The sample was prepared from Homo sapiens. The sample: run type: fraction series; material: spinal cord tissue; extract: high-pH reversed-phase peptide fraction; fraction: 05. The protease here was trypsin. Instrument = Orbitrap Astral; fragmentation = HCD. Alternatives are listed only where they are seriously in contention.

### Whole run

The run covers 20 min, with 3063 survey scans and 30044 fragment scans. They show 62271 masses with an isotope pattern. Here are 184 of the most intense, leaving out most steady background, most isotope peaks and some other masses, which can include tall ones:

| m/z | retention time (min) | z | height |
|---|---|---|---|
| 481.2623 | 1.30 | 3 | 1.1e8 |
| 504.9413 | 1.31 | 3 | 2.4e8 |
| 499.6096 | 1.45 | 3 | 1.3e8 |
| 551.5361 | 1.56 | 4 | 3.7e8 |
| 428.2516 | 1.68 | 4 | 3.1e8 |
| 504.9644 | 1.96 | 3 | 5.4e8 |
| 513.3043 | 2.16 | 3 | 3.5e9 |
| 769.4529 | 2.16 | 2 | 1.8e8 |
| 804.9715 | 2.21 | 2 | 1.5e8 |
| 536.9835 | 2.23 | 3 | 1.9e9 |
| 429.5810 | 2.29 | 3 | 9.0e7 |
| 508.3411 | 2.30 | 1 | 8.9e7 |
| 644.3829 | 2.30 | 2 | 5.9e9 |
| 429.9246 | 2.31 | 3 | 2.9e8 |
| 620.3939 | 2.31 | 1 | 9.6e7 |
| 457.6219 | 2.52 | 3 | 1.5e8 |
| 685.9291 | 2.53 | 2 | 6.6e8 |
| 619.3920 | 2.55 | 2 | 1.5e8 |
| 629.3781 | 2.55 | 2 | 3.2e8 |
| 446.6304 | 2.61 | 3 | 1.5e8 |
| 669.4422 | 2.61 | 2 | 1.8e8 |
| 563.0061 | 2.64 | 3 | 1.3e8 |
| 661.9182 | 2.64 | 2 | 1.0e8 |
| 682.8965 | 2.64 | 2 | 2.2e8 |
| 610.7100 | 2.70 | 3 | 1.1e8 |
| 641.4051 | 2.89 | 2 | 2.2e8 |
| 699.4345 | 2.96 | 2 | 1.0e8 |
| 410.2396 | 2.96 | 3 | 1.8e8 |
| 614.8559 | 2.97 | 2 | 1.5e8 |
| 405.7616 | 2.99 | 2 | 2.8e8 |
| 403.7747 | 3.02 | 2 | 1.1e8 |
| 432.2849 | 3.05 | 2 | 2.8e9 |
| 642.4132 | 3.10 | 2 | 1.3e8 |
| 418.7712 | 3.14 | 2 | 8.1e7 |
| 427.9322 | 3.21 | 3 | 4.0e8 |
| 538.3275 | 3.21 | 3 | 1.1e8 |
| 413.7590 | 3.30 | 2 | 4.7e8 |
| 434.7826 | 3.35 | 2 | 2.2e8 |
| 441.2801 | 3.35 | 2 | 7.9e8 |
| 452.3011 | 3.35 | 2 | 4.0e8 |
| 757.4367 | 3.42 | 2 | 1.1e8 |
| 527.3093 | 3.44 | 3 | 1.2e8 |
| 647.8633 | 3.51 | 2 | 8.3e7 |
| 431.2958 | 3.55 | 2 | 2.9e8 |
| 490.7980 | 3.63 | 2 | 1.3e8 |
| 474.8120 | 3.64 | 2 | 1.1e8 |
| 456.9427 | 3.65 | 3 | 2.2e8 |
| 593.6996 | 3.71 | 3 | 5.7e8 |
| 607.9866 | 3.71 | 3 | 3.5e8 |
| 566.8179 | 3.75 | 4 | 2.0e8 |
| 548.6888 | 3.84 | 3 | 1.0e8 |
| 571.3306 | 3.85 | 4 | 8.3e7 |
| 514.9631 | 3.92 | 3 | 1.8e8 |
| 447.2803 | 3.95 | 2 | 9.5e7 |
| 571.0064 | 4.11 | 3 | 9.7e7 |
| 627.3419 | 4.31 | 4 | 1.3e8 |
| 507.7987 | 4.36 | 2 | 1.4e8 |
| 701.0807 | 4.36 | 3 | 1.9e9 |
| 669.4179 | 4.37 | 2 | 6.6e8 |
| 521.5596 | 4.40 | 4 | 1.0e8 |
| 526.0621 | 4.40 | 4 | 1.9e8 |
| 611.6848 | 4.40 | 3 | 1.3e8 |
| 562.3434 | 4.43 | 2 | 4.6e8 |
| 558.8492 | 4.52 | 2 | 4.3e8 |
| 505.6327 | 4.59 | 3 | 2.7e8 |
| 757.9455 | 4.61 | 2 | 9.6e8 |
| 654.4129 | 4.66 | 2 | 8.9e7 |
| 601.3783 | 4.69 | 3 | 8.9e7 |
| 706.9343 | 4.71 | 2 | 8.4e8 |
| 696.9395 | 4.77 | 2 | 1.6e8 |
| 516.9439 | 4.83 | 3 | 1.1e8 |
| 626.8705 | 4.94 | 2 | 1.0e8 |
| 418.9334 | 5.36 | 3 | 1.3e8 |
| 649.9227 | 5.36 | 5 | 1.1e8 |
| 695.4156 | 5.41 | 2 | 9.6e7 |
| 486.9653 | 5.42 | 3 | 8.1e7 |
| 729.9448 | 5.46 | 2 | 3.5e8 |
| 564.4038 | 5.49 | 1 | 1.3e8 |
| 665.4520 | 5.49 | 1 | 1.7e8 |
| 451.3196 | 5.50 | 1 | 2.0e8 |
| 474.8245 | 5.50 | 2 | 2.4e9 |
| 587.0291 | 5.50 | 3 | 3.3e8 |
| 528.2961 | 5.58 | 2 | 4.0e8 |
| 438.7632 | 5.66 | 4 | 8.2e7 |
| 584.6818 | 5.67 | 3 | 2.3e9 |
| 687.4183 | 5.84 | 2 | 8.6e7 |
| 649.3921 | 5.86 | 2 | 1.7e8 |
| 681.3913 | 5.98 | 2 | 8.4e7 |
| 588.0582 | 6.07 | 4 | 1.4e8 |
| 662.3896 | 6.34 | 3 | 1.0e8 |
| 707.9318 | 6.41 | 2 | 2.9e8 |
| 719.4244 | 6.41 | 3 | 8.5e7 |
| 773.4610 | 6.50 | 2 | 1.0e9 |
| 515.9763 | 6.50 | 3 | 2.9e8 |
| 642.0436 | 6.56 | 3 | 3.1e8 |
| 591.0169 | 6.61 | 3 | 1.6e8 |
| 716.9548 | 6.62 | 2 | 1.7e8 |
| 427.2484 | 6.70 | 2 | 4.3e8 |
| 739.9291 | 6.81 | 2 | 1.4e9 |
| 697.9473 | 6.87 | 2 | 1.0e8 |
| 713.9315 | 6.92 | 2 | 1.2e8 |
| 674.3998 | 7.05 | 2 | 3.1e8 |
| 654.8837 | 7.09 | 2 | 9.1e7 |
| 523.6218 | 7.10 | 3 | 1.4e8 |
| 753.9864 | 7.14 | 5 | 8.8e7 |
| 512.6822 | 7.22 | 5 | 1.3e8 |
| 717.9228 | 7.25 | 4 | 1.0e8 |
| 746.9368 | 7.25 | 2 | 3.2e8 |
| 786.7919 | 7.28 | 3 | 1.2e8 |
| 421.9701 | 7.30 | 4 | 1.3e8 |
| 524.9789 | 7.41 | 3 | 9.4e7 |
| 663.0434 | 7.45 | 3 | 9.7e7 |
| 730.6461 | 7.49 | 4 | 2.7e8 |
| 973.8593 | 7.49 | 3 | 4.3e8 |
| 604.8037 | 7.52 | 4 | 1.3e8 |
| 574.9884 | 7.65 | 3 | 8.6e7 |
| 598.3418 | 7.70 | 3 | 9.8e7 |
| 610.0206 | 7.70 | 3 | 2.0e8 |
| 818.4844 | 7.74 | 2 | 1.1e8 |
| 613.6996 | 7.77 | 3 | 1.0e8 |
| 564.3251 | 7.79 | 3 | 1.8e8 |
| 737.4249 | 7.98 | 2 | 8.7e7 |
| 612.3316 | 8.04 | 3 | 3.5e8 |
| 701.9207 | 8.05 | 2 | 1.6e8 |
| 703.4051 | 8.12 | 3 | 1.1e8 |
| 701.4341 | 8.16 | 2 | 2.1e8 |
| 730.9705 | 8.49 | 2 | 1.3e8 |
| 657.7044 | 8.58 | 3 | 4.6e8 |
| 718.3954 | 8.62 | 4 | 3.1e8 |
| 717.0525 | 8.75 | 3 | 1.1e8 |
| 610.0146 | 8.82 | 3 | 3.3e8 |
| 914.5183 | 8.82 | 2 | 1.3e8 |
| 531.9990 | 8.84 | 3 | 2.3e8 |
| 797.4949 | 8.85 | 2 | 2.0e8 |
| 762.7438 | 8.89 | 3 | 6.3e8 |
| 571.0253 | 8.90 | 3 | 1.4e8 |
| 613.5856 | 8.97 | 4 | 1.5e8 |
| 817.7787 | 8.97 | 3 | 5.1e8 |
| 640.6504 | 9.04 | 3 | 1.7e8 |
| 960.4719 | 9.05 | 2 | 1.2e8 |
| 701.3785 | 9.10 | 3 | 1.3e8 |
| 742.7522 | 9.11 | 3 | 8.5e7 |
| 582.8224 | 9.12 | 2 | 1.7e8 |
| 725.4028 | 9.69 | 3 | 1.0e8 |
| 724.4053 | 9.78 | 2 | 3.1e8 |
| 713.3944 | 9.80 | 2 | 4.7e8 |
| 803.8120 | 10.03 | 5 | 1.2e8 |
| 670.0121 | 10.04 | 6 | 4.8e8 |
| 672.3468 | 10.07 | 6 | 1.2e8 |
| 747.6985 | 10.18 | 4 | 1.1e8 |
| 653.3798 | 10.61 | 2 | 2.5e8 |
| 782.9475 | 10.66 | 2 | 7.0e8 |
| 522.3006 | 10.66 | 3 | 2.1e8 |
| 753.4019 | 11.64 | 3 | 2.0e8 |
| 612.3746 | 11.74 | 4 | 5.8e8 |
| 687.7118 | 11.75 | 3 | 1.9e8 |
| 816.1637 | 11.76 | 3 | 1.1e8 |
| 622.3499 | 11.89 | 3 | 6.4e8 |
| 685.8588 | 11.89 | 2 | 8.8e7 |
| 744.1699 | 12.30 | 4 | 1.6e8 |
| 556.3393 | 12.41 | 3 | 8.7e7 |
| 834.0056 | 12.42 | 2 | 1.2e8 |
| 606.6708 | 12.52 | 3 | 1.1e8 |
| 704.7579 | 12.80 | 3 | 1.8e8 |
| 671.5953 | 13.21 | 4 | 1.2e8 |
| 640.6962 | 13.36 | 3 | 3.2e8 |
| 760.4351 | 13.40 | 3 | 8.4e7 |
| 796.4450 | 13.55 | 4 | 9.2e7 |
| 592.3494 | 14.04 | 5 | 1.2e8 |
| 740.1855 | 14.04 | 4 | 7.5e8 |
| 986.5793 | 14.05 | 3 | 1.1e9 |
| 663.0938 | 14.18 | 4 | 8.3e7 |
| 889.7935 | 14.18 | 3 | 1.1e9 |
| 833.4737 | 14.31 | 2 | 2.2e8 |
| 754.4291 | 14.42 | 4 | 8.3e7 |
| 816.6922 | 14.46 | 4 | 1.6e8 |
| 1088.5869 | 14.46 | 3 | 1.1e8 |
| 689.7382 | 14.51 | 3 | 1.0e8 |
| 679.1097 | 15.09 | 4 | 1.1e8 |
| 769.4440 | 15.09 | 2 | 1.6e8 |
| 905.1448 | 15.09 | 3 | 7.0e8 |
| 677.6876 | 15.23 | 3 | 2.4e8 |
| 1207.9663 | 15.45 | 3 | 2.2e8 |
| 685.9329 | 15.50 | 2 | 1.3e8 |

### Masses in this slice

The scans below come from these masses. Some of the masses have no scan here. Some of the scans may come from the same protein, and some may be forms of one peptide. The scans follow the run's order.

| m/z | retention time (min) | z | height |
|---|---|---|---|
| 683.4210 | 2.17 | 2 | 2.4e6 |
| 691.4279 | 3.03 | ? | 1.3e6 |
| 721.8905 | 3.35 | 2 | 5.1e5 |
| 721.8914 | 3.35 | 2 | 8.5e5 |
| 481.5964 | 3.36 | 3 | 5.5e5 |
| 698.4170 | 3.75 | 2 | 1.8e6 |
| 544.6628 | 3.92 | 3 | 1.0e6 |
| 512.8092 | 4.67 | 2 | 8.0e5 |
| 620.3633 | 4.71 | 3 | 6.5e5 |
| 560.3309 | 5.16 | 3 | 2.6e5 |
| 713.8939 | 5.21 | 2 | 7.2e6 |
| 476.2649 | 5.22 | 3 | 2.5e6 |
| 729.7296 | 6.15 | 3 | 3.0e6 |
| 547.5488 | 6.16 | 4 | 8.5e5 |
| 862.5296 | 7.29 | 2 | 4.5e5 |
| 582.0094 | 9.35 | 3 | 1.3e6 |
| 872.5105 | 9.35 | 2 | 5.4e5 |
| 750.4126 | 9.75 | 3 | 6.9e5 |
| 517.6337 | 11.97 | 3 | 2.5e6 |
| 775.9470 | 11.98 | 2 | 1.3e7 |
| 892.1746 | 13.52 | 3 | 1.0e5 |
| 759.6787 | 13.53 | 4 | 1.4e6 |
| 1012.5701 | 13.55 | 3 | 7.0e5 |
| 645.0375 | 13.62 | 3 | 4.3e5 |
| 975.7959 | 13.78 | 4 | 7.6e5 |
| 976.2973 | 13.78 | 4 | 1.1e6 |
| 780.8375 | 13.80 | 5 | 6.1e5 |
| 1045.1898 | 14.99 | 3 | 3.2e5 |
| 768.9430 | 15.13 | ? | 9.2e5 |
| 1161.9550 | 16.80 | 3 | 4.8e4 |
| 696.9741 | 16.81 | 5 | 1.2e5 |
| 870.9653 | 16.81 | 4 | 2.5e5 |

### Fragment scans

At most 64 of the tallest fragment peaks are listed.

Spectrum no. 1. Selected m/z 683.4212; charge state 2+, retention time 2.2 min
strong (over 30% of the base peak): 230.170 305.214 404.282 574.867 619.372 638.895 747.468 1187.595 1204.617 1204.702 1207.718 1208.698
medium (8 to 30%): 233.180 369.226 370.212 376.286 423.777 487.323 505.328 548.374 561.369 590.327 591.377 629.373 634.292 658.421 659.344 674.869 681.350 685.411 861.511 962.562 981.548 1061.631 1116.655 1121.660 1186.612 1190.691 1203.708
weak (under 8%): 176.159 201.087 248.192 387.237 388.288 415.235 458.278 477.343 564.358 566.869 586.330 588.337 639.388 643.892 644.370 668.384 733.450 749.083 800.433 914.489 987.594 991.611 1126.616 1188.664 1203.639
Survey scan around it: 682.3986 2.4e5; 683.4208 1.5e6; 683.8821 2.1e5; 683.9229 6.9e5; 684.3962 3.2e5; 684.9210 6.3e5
Peak annotations: 747.468 = y4 | 861.511 = y5 | 962.562 = y6 | 404.282 = b1 | 505.328 = b2 | 619.372 = b3 | 574.867 = b5 2+ | 638.895 = b6 2+ | 201.087 = y2-NH3 | 487.323 = b2-H2O | 376.286 = a1 | 591.377 = a3 | 658.421 = int PK[TMTpro]Q | 305.214 = cleaved tag
Best match: [TMTpro]-VTNPK[TMTpro]QA
Estimated confidence: good

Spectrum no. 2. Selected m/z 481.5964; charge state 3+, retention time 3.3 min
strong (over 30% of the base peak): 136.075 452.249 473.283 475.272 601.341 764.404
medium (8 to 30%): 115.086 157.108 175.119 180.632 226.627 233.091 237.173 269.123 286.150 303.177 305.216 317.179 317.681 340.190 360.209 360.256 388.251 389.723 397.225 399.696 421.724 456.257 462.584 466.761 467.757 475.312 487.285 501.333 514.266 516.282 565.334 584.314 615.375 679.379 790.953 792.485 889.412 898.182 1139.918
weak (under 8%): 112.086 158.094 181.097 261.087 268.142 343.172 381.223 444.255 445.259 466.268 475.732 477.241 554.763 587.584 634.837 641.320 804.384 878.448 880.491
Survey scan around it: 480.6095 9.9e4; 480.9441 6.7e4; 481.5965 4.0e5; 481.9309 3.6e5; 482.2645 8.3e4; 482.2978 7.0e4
Peak annotations: 175.119 = y1 | 303.177 = y2 | 473.283 = y4 | 601.341 = y5 | 764.404 = y6 | 878.448 = y7 | 452.249 = b1 | 565.334 = b2 | 679.379 = b3 | 157.108 = y1-H2O | 158.094 = y1-NH3 | 286.150 = y2-NH3 | 456.257 = y4-NH3 | 584.314 = y5-NH3 | 501.333 = b2-CH4SO | 615.375 = b3-CH4SO | 112.086 = R-NH3 immonium | 136.075 = Y immonium | 305.216 = cleaved tag
Best match: [TMTpro]-M[Oxidation]LNYQGLQR
Estimated confidence: firm

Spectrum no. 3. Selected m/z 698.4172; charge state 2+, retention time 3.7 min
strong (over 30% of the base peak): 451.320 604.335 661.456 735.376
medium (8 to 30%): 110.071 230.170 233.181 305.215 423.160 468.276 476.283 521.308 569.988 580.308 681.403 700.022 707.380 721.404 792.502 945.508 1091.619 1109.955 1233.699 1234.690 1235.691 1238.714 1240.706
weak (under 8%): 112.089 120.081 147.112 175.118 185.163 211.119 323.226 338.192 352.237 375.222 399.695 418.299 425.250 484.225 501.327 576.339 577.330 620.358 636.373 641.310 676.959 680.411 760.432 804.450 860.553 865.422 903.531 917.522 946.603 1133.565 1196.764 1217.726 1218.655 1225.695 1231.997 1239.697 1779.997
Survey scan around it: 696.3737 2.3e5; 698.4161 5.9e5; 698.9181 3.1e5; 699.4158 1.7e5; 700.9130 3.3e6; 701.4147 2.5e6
Peak annotations: 451.320 = y1 | 661.456 = y3 | 792.502 = y4 | 476.283 = b2 | 604.335 = b3 | 735.376 = b4 | 945.508 = b6 | 903.531 = y5-NH3 | 576.339 = a3 | 707.380 = a4 | 917.522 = a6 | 305.215 = cleaved tag
Best match: [TMTpro]-GNQMPLK[TMTpro]
Estimated confidence: fair

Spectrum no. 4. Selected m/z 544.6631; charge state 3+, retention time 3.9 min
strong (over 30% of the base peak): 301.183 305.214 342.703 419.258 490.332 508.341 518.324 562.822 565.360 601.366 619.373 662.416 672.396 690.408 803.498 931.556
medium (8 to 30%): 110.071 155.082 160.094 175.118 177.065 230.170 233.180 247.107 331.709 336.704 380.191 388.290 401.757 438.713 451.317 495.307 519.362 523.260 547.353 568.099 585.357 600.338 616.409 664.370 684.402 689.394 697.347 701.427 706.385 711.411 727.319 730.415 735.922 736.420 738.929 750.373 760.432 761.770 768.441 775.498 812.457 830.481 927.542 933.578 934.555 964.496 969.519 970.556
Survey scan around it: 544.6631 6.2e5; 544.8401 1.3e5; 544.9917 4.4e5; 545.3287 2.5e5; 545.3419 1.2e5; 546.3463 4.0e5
Peak annotations: no ion series assigned
Best match: unassigned

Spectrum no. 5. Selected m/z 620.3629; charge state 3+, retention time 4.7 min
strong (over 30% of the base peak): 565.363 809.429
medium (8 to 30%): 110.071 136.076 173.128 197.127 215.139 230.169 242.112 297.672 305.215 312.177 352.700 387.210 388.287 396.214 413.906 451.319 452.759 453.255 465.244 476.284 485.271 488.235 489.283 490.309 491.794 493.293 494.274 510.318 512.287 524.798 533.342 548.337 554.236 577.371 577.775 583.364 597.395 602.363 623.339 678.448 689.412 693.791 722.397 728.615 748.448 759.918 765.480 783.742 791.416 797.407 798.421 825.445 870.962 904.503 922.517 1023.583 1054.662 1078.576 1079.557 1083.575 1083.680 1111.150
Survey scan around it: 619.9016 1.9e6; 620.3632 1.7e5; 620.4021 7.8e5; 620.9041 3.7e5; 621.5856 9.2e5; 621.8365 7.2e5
Peak annotations: 451.319 = y1 | 565.363 = y2 | 678.448 = y3 | 765.480 = y4 | 493.293 = b2 | 722.397 = b4 | 809.429 = b5 | 922.517 = b6 | 548.337 = y2-NH3 | 748.448 = y4-NH3 | 791.416 = b5-H2O | 904.503 = b6-H2O | 305.215 = cleaved tag
Best match: [TMTpro]-TSQTSLTASINK[TMTpro]
Estimated confidence: firm

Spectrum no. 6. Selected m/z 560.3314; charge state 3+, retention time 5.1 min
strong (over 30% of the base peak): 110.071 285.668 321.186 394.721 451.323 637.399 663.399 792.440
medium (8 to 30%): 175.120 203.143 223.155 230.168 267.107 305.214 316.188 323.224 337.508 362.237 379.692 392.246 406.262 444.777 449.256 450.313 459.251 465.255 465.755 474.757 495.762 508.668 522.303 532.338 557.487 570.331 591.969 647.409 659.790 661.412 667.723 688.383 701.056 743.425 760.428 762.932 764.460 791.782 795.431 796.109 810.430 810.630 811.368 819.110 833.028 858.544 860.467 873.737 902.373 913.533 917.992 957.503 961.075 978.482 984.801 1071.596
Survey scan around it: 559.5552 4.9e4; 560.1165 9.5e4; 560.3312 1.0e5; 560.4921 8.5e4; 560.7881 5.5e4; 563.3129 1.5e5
Peak annotations: 451.323 = y1 | 637.399 = y2 | 392.246 = b1 | 663.399 = b4 | 792.440 = b5 | 465.255 = b6 2+ | 110.071 = H immonium | 305.214 = cleaved tag | 465.755 = b6 2+ 13C
Best match: [TMTpro]-STVAEHLWK[TMTpro]
Estimated confidence: firm

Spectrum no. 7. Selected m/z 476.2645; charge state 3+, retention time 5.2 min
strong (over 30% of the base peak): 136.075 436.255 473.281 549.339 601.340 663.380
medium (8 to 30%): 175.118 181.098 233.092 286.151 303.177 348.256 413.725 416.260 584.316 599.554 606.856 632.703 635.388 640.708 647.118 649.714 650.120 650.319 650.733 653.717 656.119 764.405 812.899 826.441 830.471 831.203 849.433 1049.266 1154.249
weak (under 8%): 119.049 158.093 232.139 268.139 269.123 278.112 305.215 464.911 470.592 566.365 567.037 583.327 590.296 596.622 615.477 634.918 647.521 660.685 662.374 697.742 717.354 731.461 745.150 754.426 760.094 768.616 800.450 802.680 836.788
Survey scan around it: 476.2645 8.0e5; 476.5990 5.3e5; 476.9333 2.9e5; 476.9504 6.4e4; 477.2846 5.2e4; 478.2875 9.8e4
Compared with scan 2, this peptide measures about 16.00 Da lighter. Shared peaks include that scan's y1, y2, y4, y5 and y6. Moved by the same mass: that scan's b1 to 436.255, b2 to 549.339, b3 to 663.380.
Peak annotations: 175.118 = y1 | 303.177 = y2 | 416.260 = y3 | 473.281 = y4 | 601.340 = y5 | 764.405 = y6 | 436.255 = b1 | 549.339 = b2 | 663.380 = b3 | 826.441 = b4 | 158.093 = y1-NH3 | 286.151 = y2-NH3 | 584.316 = y5-NH3 | 635.388 = a3 | 470.592 = parent-NH3 3+ | 278.112 = int NY | 136.075 = Y immonium | 305.215 = cleaved tag
Best match: [TMTpro]-MLNYQGLQR
Estimated confidence: firm

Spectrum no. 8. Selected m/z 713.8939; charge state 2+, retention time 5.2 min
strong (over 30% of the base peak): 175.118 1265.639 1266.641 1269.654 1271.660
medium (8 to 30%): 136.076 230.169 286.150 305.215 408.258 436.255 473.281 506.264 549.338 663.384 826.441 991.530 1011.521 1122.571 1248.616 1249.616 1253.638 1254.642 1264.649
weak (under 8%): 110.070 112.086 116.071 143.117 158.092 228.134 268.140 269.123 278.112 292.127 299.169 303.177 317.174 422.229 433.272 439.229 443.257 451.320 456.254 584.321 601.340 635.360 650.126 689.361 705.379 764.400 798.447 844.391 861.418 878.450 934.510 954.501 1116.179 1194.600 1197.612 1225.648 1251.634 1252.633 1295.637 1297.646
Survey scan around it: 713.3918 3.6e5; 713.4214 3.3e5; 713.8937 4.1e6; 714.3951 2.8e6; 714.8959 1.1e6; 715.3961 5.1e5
The same neutral mass as scan 7, in a different charge state and at about the same time. Recurring here: that scan's b2, b3, b4, y1, y2, y4, y5 and y6.
Peak annotations: 175.118 = y1 | 303.177 = y2 | 473.281 = y4 | 601.340 = y5 | 764.400 = y6 | 878.450 = y7 | 991.530 = y8 | 436.255 = b1 | 549.338 = b2 | 663.384 = b3 | 826.441 = b4 | 954.501 = b5 | 1011.521 = b6 | 158.092 = y1-NH3 | 286.150 = y2-NH3 | 456.254 = y4-NH3 | 861.418 = y7-NH3 | 408.258 = a1 | 798.447 = a4 | 705.379 = parent-NH3 2+ | 299.169 = int QGL | 112.086 = R-NH3 immonium | 136.076 = Y immonium | 305.215 = cleaved tag
Best match: [TMTpro]-MLNYQGLQR
Estimated confidence: firm

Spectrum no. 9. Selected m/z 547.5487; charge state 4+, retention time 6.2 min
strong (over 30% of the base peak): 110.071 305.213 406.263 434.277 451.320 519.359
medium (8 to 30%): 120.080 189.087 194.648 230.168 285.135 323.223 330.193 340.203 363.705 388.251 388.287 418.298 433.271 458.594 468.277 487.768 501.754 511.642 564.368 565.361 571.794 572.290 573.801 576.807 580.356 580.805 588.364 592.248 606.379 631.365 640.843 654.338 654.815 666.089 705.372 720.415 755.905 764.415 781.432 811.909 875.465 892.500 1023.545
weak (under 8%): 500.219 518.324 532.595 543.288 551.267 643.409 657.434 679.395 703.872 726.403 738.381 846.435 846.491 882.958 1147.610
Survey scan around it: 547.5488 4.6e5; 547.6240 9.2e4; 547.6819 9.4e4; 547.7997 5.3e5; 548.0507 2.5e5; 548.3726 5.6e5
Peak annotations: 451.320 = y1 | 565.361 = y2 | 781.432 = y4 | 406.263 = b1 | 606.379 = b3 | 720.415 = b4 | 892.500 = b6 | 1023.545 = b7 | 580.805 = b8 2+ | 654.338 = b9 2+ | 703.872 = b10 2+ | 811.909 = b12 2+ | 764.415 = y4-NH3 | 1147.610 = y7-NH3 | 882.958 = y13-NH3 2+ | 588.364 = b3-H2O | 875.465 = b6-NH3 | 571.794 = b8-H2O 2+ | 572.290 = b8-NH3 2+ | 738.381 = b11-H2O 2+ | 543.288 = parent-NH3 4+ | 110.071 = H immonium | 120.080 = F immonium | 305.213 = cleaved tag
Best match: [TMTpro]-TLSNATMHFVSENK[TMTpro]
Estimated confidence: firm

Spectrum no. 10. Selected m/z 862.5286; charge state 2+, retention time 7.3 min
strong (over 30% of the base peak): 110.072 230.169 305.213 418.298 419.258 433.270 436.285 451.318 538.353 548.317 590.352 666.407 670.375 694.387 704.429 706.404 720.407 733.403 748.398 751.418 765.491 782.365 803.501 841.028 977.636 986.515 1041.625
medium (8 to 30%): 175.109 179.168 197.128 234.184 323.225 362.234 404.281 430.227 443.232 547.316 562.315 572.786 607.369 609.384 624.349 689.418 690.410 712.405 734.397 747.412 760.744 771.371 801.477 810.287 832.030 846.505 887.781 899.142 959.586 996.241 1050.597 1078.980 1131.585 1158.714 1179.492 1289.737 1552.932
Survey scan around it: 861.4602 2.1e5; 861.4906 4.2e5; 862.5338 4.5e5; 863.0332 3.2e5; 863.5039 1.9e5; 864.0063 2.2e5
Peak annotations: 451.318 = y1 | 609.384 = y3 | 666.407 = y4 | 765.491 = y5 | 977.636 = y7 | 418.298 = b1 | 590.352 = b3 | 846.505 = b5 | 959.586 = b6 | 1289.737 = y10-NH3 | 1041.625 = b7-NH3 | 305.213 = cleaved tag
Best match: [TMTpro]-IGDR[Deamidated]VLVGGTK[TMTpro]
Estimated confidence: tentative
Also possible: [TMTpro]-LGDR[Deamidated]VLVGGTK[TMTpro] [speculative]
These differ only by I and L, which have the same mass.

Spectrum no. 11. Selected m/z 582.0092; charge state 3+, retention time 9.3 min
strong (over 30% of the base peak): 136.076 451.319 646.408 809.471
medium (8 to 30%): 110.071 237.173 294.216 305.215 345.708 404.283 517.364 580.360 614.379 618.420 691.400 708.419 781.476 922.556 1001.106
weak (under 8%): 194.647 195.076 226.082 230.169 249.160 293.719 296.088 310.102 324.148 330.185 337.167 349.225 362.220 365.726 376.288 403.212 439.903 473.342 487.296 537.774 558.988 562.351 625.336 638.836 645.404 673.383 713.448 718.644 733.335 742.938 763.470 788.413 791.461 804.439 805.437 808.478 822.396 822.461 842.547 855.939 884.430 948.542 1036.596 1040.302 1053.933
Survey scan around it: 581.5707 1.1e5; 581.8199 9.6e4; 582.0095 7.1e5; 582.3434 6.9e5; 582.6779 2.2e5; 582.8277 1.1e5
Peak annotations: 451.319 = y1 | 580.360 = y2 | 708.419 = y3 | 822.461 = y4 | 404.283 = b1 | 517.364 = b2 | 646.408 = b3 | 809.471 = b4 | 922.556 = b5 | 1036.596 = b6 | 562.351 = y2-H2O | 345.708 = y3-H2O 2+ | 805.437 = y4-NH3 | 791.461 = b4-H2O | 376.288 = a1 | 781.476 = a4 | 136.076 = Y immonium | 305.215 = cleaved tag
Best match: [TMTpro]-VLEYLNQEK[TMTpro]
Estimated confidence: firm

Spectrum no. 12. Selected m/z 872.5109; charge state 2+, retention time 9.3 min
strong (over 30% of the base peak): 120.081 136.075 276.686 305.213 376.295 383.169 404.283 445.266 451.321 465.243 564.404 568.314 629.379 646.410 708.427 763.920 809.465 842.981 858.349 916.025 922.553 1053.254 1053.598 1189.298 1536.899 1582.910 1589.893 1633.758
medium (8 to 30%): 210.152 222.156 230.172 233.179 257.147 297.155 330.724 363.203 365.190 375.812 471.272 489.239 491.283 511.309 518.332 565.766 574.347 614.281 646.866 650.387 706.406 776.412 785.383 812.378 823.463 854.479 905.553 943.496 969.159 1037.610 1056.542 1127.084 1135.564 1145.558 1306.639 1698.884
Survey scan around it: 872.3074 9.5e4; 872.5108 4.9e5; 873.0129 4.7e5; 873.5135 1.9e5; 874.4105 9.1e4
Same neutral mass as scan 11, at another charge and at about the same time. Shared peaks include scan 11's b1, b3, b4, b5, y1 and y3.
Peak annotations: 451.321 = y1 | 708.427 = y3 | 404.283 = b1 | 646.410 = b3 | 809.465 = b4 | 922.553 = b5 | 376.295 = a1 | 136.075 = Y immonium | 305.213 = cleaved tag
Best match: [TMTpro]-VLEYLNQEK[TMTpro]
Estimated confidence: firm

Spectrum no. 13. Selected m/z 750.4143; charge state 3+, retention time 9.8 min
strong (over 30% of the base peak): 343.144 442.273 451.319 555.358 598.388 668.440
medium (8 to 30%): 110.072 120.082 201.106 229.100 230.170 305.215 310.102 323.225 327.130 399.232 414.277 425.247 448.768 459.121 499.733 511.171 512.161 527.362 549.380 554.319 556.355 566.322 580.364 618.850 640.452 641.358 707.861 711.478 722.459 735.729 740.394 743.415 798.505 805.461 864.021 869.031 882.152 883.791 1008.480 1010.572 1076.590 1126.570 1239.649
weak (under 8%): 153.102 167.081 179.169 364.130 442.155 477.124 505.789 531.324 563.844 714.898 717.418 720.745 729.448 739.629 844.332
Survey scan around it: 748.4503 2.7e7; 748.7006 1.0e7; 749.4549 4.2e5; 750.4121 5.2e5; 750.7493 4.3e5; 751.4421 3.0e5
Peak annotations: 451.319 = y1 | 598.388 = y2 | 711.478 = y3 | 798.505 = y4 | 1239.649 = y8 | 442.273 = b1 | 555.358 = b2 | 668.440 = b3 | 448.768 = b5 2+ | 1010.572 = b6 | 505.789 = b6 2+ | 554.319 = b7 2+ | 414.277 = a1 | 527.362 = a2 | 640.452 = a3 | 201.106 = int PM-CO | 229.100 = int PM | 327.130 = int PND | 343.144 = int PMN | 442.155 = int PNDD | 110.072 = H immonium | 120.082 = F immonium | 305.215 = cleaved tag
Best match: [TMTpro]-HLIPMNPNDDSLFK[TMTpro]
Estimated confidence: firm

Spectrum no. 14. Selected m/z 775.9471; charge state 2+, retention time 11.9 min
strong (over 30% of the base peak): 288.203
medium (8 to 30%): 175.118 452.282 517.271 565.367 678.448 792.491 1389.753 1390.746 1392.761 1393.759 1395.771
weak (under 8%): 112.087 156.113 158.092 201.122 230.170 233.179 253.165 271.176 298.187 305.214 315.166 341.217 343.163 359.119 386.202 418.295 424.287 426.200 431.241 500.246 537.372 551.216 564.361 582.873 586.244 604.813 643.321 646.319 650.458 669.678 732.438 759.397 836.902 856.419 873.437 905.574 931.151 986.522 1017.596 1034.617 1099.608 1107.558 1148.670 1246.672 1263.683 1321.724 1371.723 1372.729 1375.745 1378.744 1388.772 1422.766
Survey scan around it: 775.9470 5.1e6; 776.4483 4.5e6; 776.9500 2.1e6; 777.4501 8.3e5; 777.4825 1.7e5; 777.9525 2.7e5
Peak annotations: 175.118 = y1 | 288.203 = y2 | 517.271 = y5 | 646.319 = y6 | 759.397 = y7 | 873.437 = y8 | 986.522 = y9 | 1099.608 = y10 | 452.282 = b1 | 565.367 = b2 | 678.448 = b3 | 792.491 = b4 | 905.574 = b5 | 1034.617 = b6 | 1148.670 = b8 | 1263.683 = b9 | 158.092 = y1-NH3 | 271.176 = y2-NH3 | 386.202 = y3-NH3 | 500.246 = y5-NH3 | 856.419 = y8-NH3 | 1017.596 = b6-NH3 | 424.287 = a1 | 537.372 = a2 | 650.458 = a3 | 341.217 = int LIN | 343.163 = int GGDI | 359.119 = int EGGD | 112.087 = R-NH3 immonium | 305.214 = cleaved tag
Best match: [TMTpro]-FLINLEGGDIR
Estimated confidence: firm

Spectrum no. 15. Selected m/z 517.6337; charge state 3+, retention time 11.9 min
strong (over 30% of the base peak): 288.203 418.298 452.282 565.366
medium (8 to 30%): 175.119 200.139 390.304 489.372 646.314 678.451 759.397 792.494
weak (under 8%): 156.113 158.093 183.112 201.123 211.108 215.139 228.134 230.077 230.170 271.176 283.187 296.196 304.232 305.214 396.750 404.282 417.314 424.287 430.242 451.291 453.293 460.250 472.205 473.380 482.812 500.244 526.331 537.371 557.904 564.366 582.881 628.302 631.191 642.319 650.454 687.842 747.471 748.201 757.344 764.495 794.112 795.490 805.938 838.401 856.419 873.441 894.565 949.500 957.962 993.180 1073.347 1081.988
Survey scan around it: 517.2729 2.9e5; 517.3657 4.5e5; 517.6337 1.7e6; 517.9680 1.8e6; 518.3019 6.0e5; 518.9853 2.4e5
The same neutral mass as scan 14, at another charge and at about the same time. Shared peaks include scan 14's b2, b3, b4, y1, y2, y6, y7 and y8.
Peak annotations: 175.119 = y1 | 288.203 = y2 | 460.250 = y4 | 646.314 = y6 | 759.397 = y7 | 873.441 = y8 | 452.282 = b1 | 565.366 = b2 | 678.451 = b3 | 792.494 = b4 | 158.093 = y1-NH3 | 271.176 = y2-NH3 | 500.244 = y5-NH3 | 628.302 = y6-H2O | 856.419 = y8-NH3 | 424.287 = a1 | 537.371 = a2 | 650.454 = a3 | 764.495 = a4 | 200.139 = int IN-CO | 228.134 = int IN | 230.077 = int GGD | 305.214 = cleaved tag
Best match: [TMTpro]-FLINLEGGDIR
Estimated confidence: firm

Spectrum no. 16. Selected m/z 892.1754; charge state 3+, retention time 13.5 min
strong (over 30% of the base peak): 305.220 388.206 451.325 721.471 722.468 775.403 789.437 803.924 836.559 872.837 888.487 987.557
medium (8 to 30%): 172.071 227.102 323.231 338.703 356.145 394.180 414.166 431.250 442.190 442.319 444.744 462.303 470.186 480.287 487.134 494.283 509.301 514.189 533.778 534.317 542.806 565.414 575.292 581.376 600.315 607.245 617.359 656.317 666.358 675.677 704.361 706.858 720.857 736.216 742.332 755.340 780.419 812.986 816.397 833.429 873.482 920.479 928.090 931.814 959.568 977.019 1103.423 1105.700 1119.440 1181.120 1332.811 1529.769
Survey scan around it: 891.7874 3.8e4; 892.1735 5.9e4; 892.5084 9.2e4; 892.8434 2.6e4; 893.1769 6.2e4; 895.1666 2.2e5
Peak annotations: 451.325 = y1 | 722.468 = y4 | 1105.700 = y8 | 1332.811 = y10 | 704.361 = b3 | 775.403 = b4 | 388.206 = b4 2+ | 888.487 = b5 | 444.744 = b5 2+ | 987.557 = b6 | 494.283 = b6 2+ | 542.806 = b7 2+ | 920.479 = b14 2+ | 977.019 = b15 2+ | 833.429 = b12-H2O 2+ | 356.145 = int PEE | 470.186 = int PEEN
Best match: [TMTpro]-FDHALVPEENINGVISALK[TMTpro]
Estimated confidence: firm

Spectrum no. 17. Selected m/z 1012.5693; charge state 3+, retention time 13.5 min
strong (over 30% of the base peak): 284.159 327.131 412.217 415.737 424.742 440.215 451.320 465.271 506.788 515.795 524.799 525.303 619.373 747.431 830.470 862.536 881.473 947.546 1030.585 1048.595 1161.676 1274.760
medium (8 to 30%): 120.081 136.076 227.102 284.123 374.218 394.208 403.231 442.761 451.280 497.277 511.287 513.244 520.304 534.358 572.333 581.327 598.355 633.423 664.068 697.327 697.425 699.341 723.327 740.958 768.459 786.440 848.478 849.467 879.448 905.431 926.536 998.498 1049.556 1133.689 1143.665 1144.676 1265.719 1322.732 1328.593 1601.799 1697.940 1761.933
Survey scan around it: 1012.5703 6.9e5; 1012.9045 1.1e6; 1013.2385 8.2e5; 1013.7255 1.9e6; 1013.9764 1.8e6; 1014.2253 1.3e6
Peak annotations: 451.320 = y1 | 598.355 = y2 | 697.425 = y3 | 768.459 = y4 | 926.536 = y6 | 1265.719 = y9 | 1322.732 = y10 | 1761.933 = y15 | 881.473 = y15 2+ | 520.304 = b3 | 619.373 = b4 | 747.431 = b5 | 848.478 = b6 | 947.546 = b7 | 1048.595 = b8 | 1161.676 = b9 | 1274.760 = b10 | 534.358 = y2-CH4SO | 581.327 = y2-NH3 | 633.423 = y3-CH4SO | 862.536 = y6-CH4SO | 1697.940 = y15-CH4SO | 849.467 = y15-CH4SO 2+ | 830.470 = b6-H2O | 1030.585 = b8-H2O | 1143.665 = b9-H2O | 1133.689 = a9 | 284.123 = int GPE | 327.131 = int PGDG | 440.215 = int PGDGI
Best match: [TMTpro]-TGGVQTVTLIPGDGIGPEISAAVM[Oxidation]K[TMTpro]
Estimated confidence: firm

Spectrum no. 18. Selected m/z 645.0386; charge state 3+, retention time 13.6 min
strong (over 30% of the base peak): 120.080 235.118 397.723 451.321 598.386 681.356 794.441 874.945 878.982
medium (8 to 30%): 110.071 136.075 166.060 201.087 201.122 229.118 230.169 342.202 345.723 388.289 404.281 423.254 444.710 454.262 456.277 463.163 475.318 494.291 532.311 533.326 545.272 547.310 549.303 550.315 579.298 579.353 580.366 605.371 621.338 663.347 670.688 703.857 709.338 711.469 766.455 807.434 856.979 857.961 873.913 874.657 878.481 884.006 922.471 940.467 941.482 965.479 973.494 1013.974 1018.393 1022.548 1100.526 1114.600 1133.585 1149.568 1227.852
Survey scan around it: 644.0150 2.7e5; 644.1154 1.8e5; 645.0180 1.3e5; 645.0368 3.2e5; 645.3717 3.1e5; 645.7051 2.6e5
Peak annotations: 451.321 = y1 | 598.386 = y2 | 711.469 = y3 | 456.277 = y5 2+ | 550.315 = b3 | 681.356 = b4 | 794.441 = b5 | 1022.548 = b7 | 532.311 = b3-H2O | 663.347 = b4-H2O | 342.202 = int LLD | 120.080 = F immonium
Best match: [TMTpro]-SASMLLDAELFK[TMTpro]
Estimated confidence: firm

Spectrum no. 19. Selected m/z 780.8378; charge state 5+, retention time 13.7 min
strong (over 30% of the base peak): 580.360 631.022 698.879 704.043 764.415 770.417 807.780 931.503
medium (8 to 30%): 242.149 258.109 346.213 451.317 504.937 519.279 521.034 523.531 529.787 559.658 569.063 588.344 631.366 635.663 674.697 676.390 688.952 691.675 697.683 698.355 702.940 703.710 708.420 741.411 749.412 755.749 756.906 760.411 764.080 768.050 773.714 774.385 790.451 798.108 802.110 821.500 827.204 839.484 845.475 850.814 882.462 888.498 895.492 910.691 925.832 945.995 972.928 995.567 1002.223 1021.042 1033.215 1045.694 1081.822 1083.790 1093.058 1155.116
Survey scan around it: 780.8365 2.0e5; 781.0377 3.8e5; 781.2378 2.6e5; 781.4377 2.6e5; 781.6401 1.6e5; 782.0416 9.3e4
Peak annotations: 451.317 = y1 | 580.360 = y2 | 708.420 = y3 | 821.500 = y4 | 995.567 = y6 | 559.658 = b10 3+ | 631.022 = b12 3+ | 674.697 = b13 3+ | 703.710 = b14 3+ | 741.411 = b15 3+ | 1155.116 = b16 2+ | 770.417 = b16 3+ | 888.498 = b19 3+ | 931.503 = b20 3+ | 704.043 = b14 3+ 13C
Best match: [TMTpro]-RLESNK[TMTpro]PAGDVDMSLSLLQEISSLQEK[TMTpro]
Estimated confidence: firm

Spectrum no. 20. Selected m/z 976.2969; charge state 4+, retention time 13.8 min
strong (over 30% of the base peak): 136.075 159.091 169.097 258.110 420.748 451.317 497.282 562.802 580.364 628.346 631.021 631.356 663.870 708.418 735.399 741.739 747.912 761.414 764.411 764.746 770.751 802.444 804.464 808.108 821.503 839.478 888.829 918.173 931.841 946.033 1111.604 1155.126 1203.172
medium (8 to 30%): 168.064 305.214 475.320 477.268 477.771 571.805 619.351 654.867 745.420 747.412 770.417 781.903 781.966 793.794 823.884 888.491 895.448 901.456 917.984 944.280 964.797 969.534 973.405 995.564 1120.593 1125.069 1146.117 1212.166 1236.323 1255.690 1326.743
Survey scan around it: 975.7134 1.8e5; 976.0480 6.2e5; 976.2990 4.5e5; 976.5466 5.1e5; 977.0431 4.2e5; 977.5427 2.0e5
Peak annotations: 451.317 = y1 | 580.364 = y2 | 708.418 = y3 | 821.503 = y4 | 995.564 = y6 | 619.351 = y8 2+ | 946.033 = b12 2+ | 631.021 = b12 3+ | 1111.604 = b15 2+ | 1155.126 = b16 2+ | 770.417 = b16 3+ | 808.108 = b17 3+ | 888.491 = b19 3+ | 1146.117 = b16-H2O 2+ | 305.214 = cleaved tag | 631.356 = b12 3+ 13C | 770.751 = b16 3+ 13C | 888.829 = b19 3+ 13C
Best match: [TMTpro]-RLESNK[TMTpro]PAGDVDMSLSLLQEISSLQEK[TMTpro] via the M+2 peak
Estimated confidence: good

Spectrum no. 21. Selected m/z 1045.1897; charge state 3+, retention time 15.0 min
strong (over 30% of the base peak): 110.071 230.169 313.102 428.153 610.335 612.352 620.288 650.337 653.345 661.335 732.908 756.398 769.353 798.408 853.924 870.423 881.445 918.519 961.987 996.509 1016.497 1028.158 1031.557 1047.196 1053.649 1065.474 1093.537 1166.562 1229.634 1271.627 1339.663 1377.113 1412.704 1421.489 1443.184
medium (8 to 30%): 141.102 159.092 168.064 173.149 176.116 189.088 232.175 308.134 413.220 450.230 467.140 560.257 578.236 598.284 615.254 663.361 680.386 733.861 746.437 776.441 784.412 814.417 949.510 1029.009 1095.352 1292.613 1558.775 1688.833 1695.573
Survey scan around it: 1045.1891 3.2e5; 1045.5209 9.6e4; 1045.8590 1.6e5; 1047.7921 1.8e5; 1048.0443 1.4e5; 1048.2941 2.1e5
Peak annotations: 949.510 = y8 | 1339.663 = y11 | 650.337 = b10 2+ | 661.335 = y11-H2O 2+ | 1558.775 = b12-NH3 | 110.071 = H immonium | 159.092 = W immonium
Best match: [TMTpro]-NGWAAIGTHSFEFAQFDNFLVEATR via the M+1 peak
Estimated confidence: tentative

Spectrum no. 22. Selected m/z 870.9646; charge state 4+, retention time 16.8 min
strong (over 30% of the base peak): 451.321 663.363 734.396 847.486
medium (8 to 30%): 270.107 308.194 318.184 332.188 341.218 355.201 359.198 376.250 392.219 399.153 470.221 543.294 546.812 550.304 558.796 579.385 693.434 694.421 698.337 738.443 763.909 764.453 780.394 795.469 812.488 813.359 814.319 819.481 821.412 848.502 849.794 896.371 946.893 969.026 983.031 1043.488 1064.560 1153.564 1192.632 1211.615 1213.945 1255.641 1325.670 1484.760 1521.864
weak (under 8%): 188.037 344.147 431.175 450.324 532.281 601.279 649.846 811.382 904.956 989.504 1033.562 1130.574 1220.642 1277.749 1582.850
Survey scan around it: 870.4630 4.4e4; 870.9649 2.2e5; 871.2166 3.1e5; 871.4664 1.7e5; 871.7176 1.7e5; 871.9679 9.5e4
Peak annotations: 451.321 = y1 | 579.385 = y2 | 693.434 = y3 | 764.453 = y4 | 1255.641 = y9 | 969.026 = y15 2+ | 1033.562 = y16 2+ | 376.250 = b1 | 663.363 = b4 | 734.396 = b5 | 847.486 = b6 | 270.107 = int PDG | 341.218 = int ILN | 344.147 = int VED | 431.175 = int SVED
Best match: [TMTpro]-AGTEALPDGLSVEDILNLLGM[Oxidation]ESAANQK[TMTpro]
Estimated confidence: good

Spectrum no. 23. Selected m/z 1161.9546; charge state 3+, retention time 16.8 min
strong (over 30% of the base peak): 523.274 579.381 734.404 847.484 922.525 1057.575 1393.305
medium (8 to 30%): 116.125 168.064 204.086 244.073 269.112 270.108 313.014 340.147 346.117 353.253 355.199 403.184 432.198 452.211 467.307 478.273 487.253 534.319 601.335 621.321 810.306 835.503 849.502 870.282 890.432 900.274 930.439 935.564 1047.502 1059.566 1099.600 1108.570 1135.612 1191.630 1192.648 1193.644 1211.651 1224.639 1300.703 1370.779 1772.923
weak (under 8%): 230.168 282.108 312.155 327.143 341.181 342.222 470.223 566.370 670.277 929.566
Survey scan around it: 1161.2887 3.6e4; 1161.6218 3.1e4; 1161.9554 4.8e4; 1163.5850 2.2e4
Peak annotations: 579.381 = y2 | 835.503 = y5 | 922.525 = y6 | 1211.651 = y20 2+ | 534.319 = b3 | 734.404 = b5 | 847.484 = b6 | 1059.566 = b8 | 1772.923 = b15 | 1191.630 = y9-CH4SO | 270.108 = int PDG | 470.223 = int PDGLS
Best match: [TMTpro]-AGTEALPDGLSVEDILNLLGM[Oxidation]ESAANQK[TMTpro] via the M+3 peak
Estimated confidence: good

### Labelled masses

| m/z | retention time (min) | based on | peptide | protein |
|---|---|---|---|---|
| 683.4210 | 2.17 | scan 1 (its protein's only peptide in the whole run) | [TMTpro]-VTNPK[TMTpro]QA | SERPINA3 (rests on one peptide) |
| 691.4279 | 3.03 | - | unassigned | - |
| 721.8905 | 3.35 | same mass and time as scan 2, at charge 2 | [TMTpro]-M[Oxidation]LNYQGLQR | GALC |
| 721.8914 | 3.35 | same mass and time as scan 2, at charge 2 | [TMTpro]-M[Oxidation]LNYQGLQR | GALC |
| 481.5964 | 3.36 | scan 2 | [TMTpro]-M[Oxidation]LNYQGLQR | GALC |
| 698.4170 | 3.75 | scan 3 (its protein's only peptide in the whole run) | [TMTpro]-GNQMPLK[TMTpro] (uncertain) | FEZ1, if the peptide is right (rests on one peptide) |
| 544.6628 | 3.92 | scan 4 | unassigned | - |
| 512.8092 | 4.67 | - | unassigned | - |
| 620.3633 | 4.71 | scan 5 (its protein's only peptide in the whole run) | [TMTpro]-TSQTSLTASINK[TMTpro] | FAM169A (rests on one peptide) |
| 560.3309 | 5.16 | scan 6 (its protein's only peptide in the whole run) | [TMTpro]-STVAEHLWK[TMTpro] | TUBGCP4 (rests on one peptide) |
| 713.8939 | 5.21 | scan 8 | [TMTpro]-MLNYQGLQR | GALC |
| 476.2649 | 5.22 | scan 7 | [TMTpro]-MLNYQGLQR | GALC |
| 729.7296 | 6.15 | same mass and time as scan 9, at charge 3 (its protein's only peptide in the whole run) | [TMTpro]-TLSNATMHFVSENK[TMTpro] | CYRIA (rests on one peptide) |
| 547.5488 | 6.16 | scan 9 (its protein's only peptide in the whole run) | [TMTpro]-TLSNATMHFVSENK[TMTpro] | CYRIA (rests on one peptide) |
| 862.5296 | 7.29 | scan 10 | [TMTpro]-IGDR[Deamidated]VLVGGTK[TMTpro] (I or L uncertain) | CLIP1 (or a close relative) |
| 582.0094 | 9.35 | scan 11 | [TMTpro]-VLEYLNQEK[TMTpro] | SCG2 |
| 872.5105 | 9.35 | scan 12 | [TMTpro]-VLEYLNQEK[TMTpro] | SCG2 |
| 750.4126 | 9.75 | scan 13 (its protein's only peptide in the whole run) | [TMTpro]-HLIPMNPNDDSLFK[TMTpro] | PLS1 (rests on one peptide) |
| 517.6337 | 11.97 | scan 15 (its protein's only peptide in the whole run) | [TMTpro]-FLINLEGGDIR | IARS2 (rests on one peptide) |
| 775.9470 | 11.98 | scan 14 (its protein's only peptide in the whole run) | [TMTpro]-FLINLEGGDIR | IARS2 (rests on one peptide) |
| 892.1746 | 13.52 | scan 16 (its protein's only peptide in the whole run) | [TMTpro]-FDHALVPEENINGVISALK[TMTpro] | CASTOR2 (rests on one peptide) |
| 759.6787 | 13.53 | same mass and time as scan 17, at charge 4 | [TMTpro]-TGGVQTVTLIPGDGIGPEISAAVM[Oxidation]K[TMTpro] | IDH3A |
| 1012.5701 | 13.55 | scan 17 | [TMTpro]-TGGVQTVTLIPGDGIGPEISAAVM[Oxidation]K[TMTpro] | IDH3A |
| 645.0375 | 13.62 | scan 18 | [TMTpro]-SASMLLDAELFK[TMTpro] | GALC |
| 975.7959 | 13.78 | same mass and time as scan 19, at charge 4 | [TMTpro]-RLESNK[TMTpro]PAGDVDMSLSLLQEISSLQEK[TMTpro] | CLIP1 |
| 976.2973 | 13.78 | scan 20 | [TMTpro]-RLESNK[TMTpro]PAGDVDMSLSLLQEISSLQEK[TMTpro] via the M+2 peak | CLIP1 |
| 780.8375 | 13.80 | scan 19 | [TMTpro]-RLESNK[TMTpro]PAGDVDMSLSLLQEISSLQEK[TMTpro] | CLIP1 |
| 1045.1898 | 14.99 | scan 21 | [TMTpro]-NGWAAIGTHSFEFAQFDNFLVEATR via the M+1 peak (uncertain) | GALC, if the peptide is right |
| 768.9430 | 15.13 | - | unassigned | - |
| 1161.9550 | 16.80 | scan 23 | [TMTpro]-AGTEALPDGLSVEDILNLLGM[Oxidation]ESAANQK[TMTpro] via the M+3 peak | SCG2 |
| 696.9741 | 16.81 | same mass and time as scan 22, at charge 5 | [TMTpro]-AGTEALPDGLSVEDILNLLGM[Oxidation]ESAANQK[TMTpro] | SCG2 |
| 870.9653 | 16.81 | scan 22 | [TMTpro]-AGTEALPDGLSVEDILNLLGM[Oxidation]ESAANQK[TMTpro] | SCG2 |

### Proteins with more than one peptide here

- Scans 2, 7, 8 and 18: 2 peptides of Galactocerebrosidase (GALC, P54803). These scans cover residues 212-220 and 234-245 of its 685 residues. Scan 21 may belong here too.
- Scans 10, 19 and 20: 2 peptides of CAP-Gly domain-containing linker protein 1 (CLIP1, P30622). These scans cover residues 214-224 and 532-558 of its 1438 residues. 1 of the peptides could also come from a close relative.
- Scans 11, 12, 22 and 23: 2 peptides of Secretogranin-2 (SCG2, P13521). These scans cover residues 422-449 and 593-601 of its 617 residues.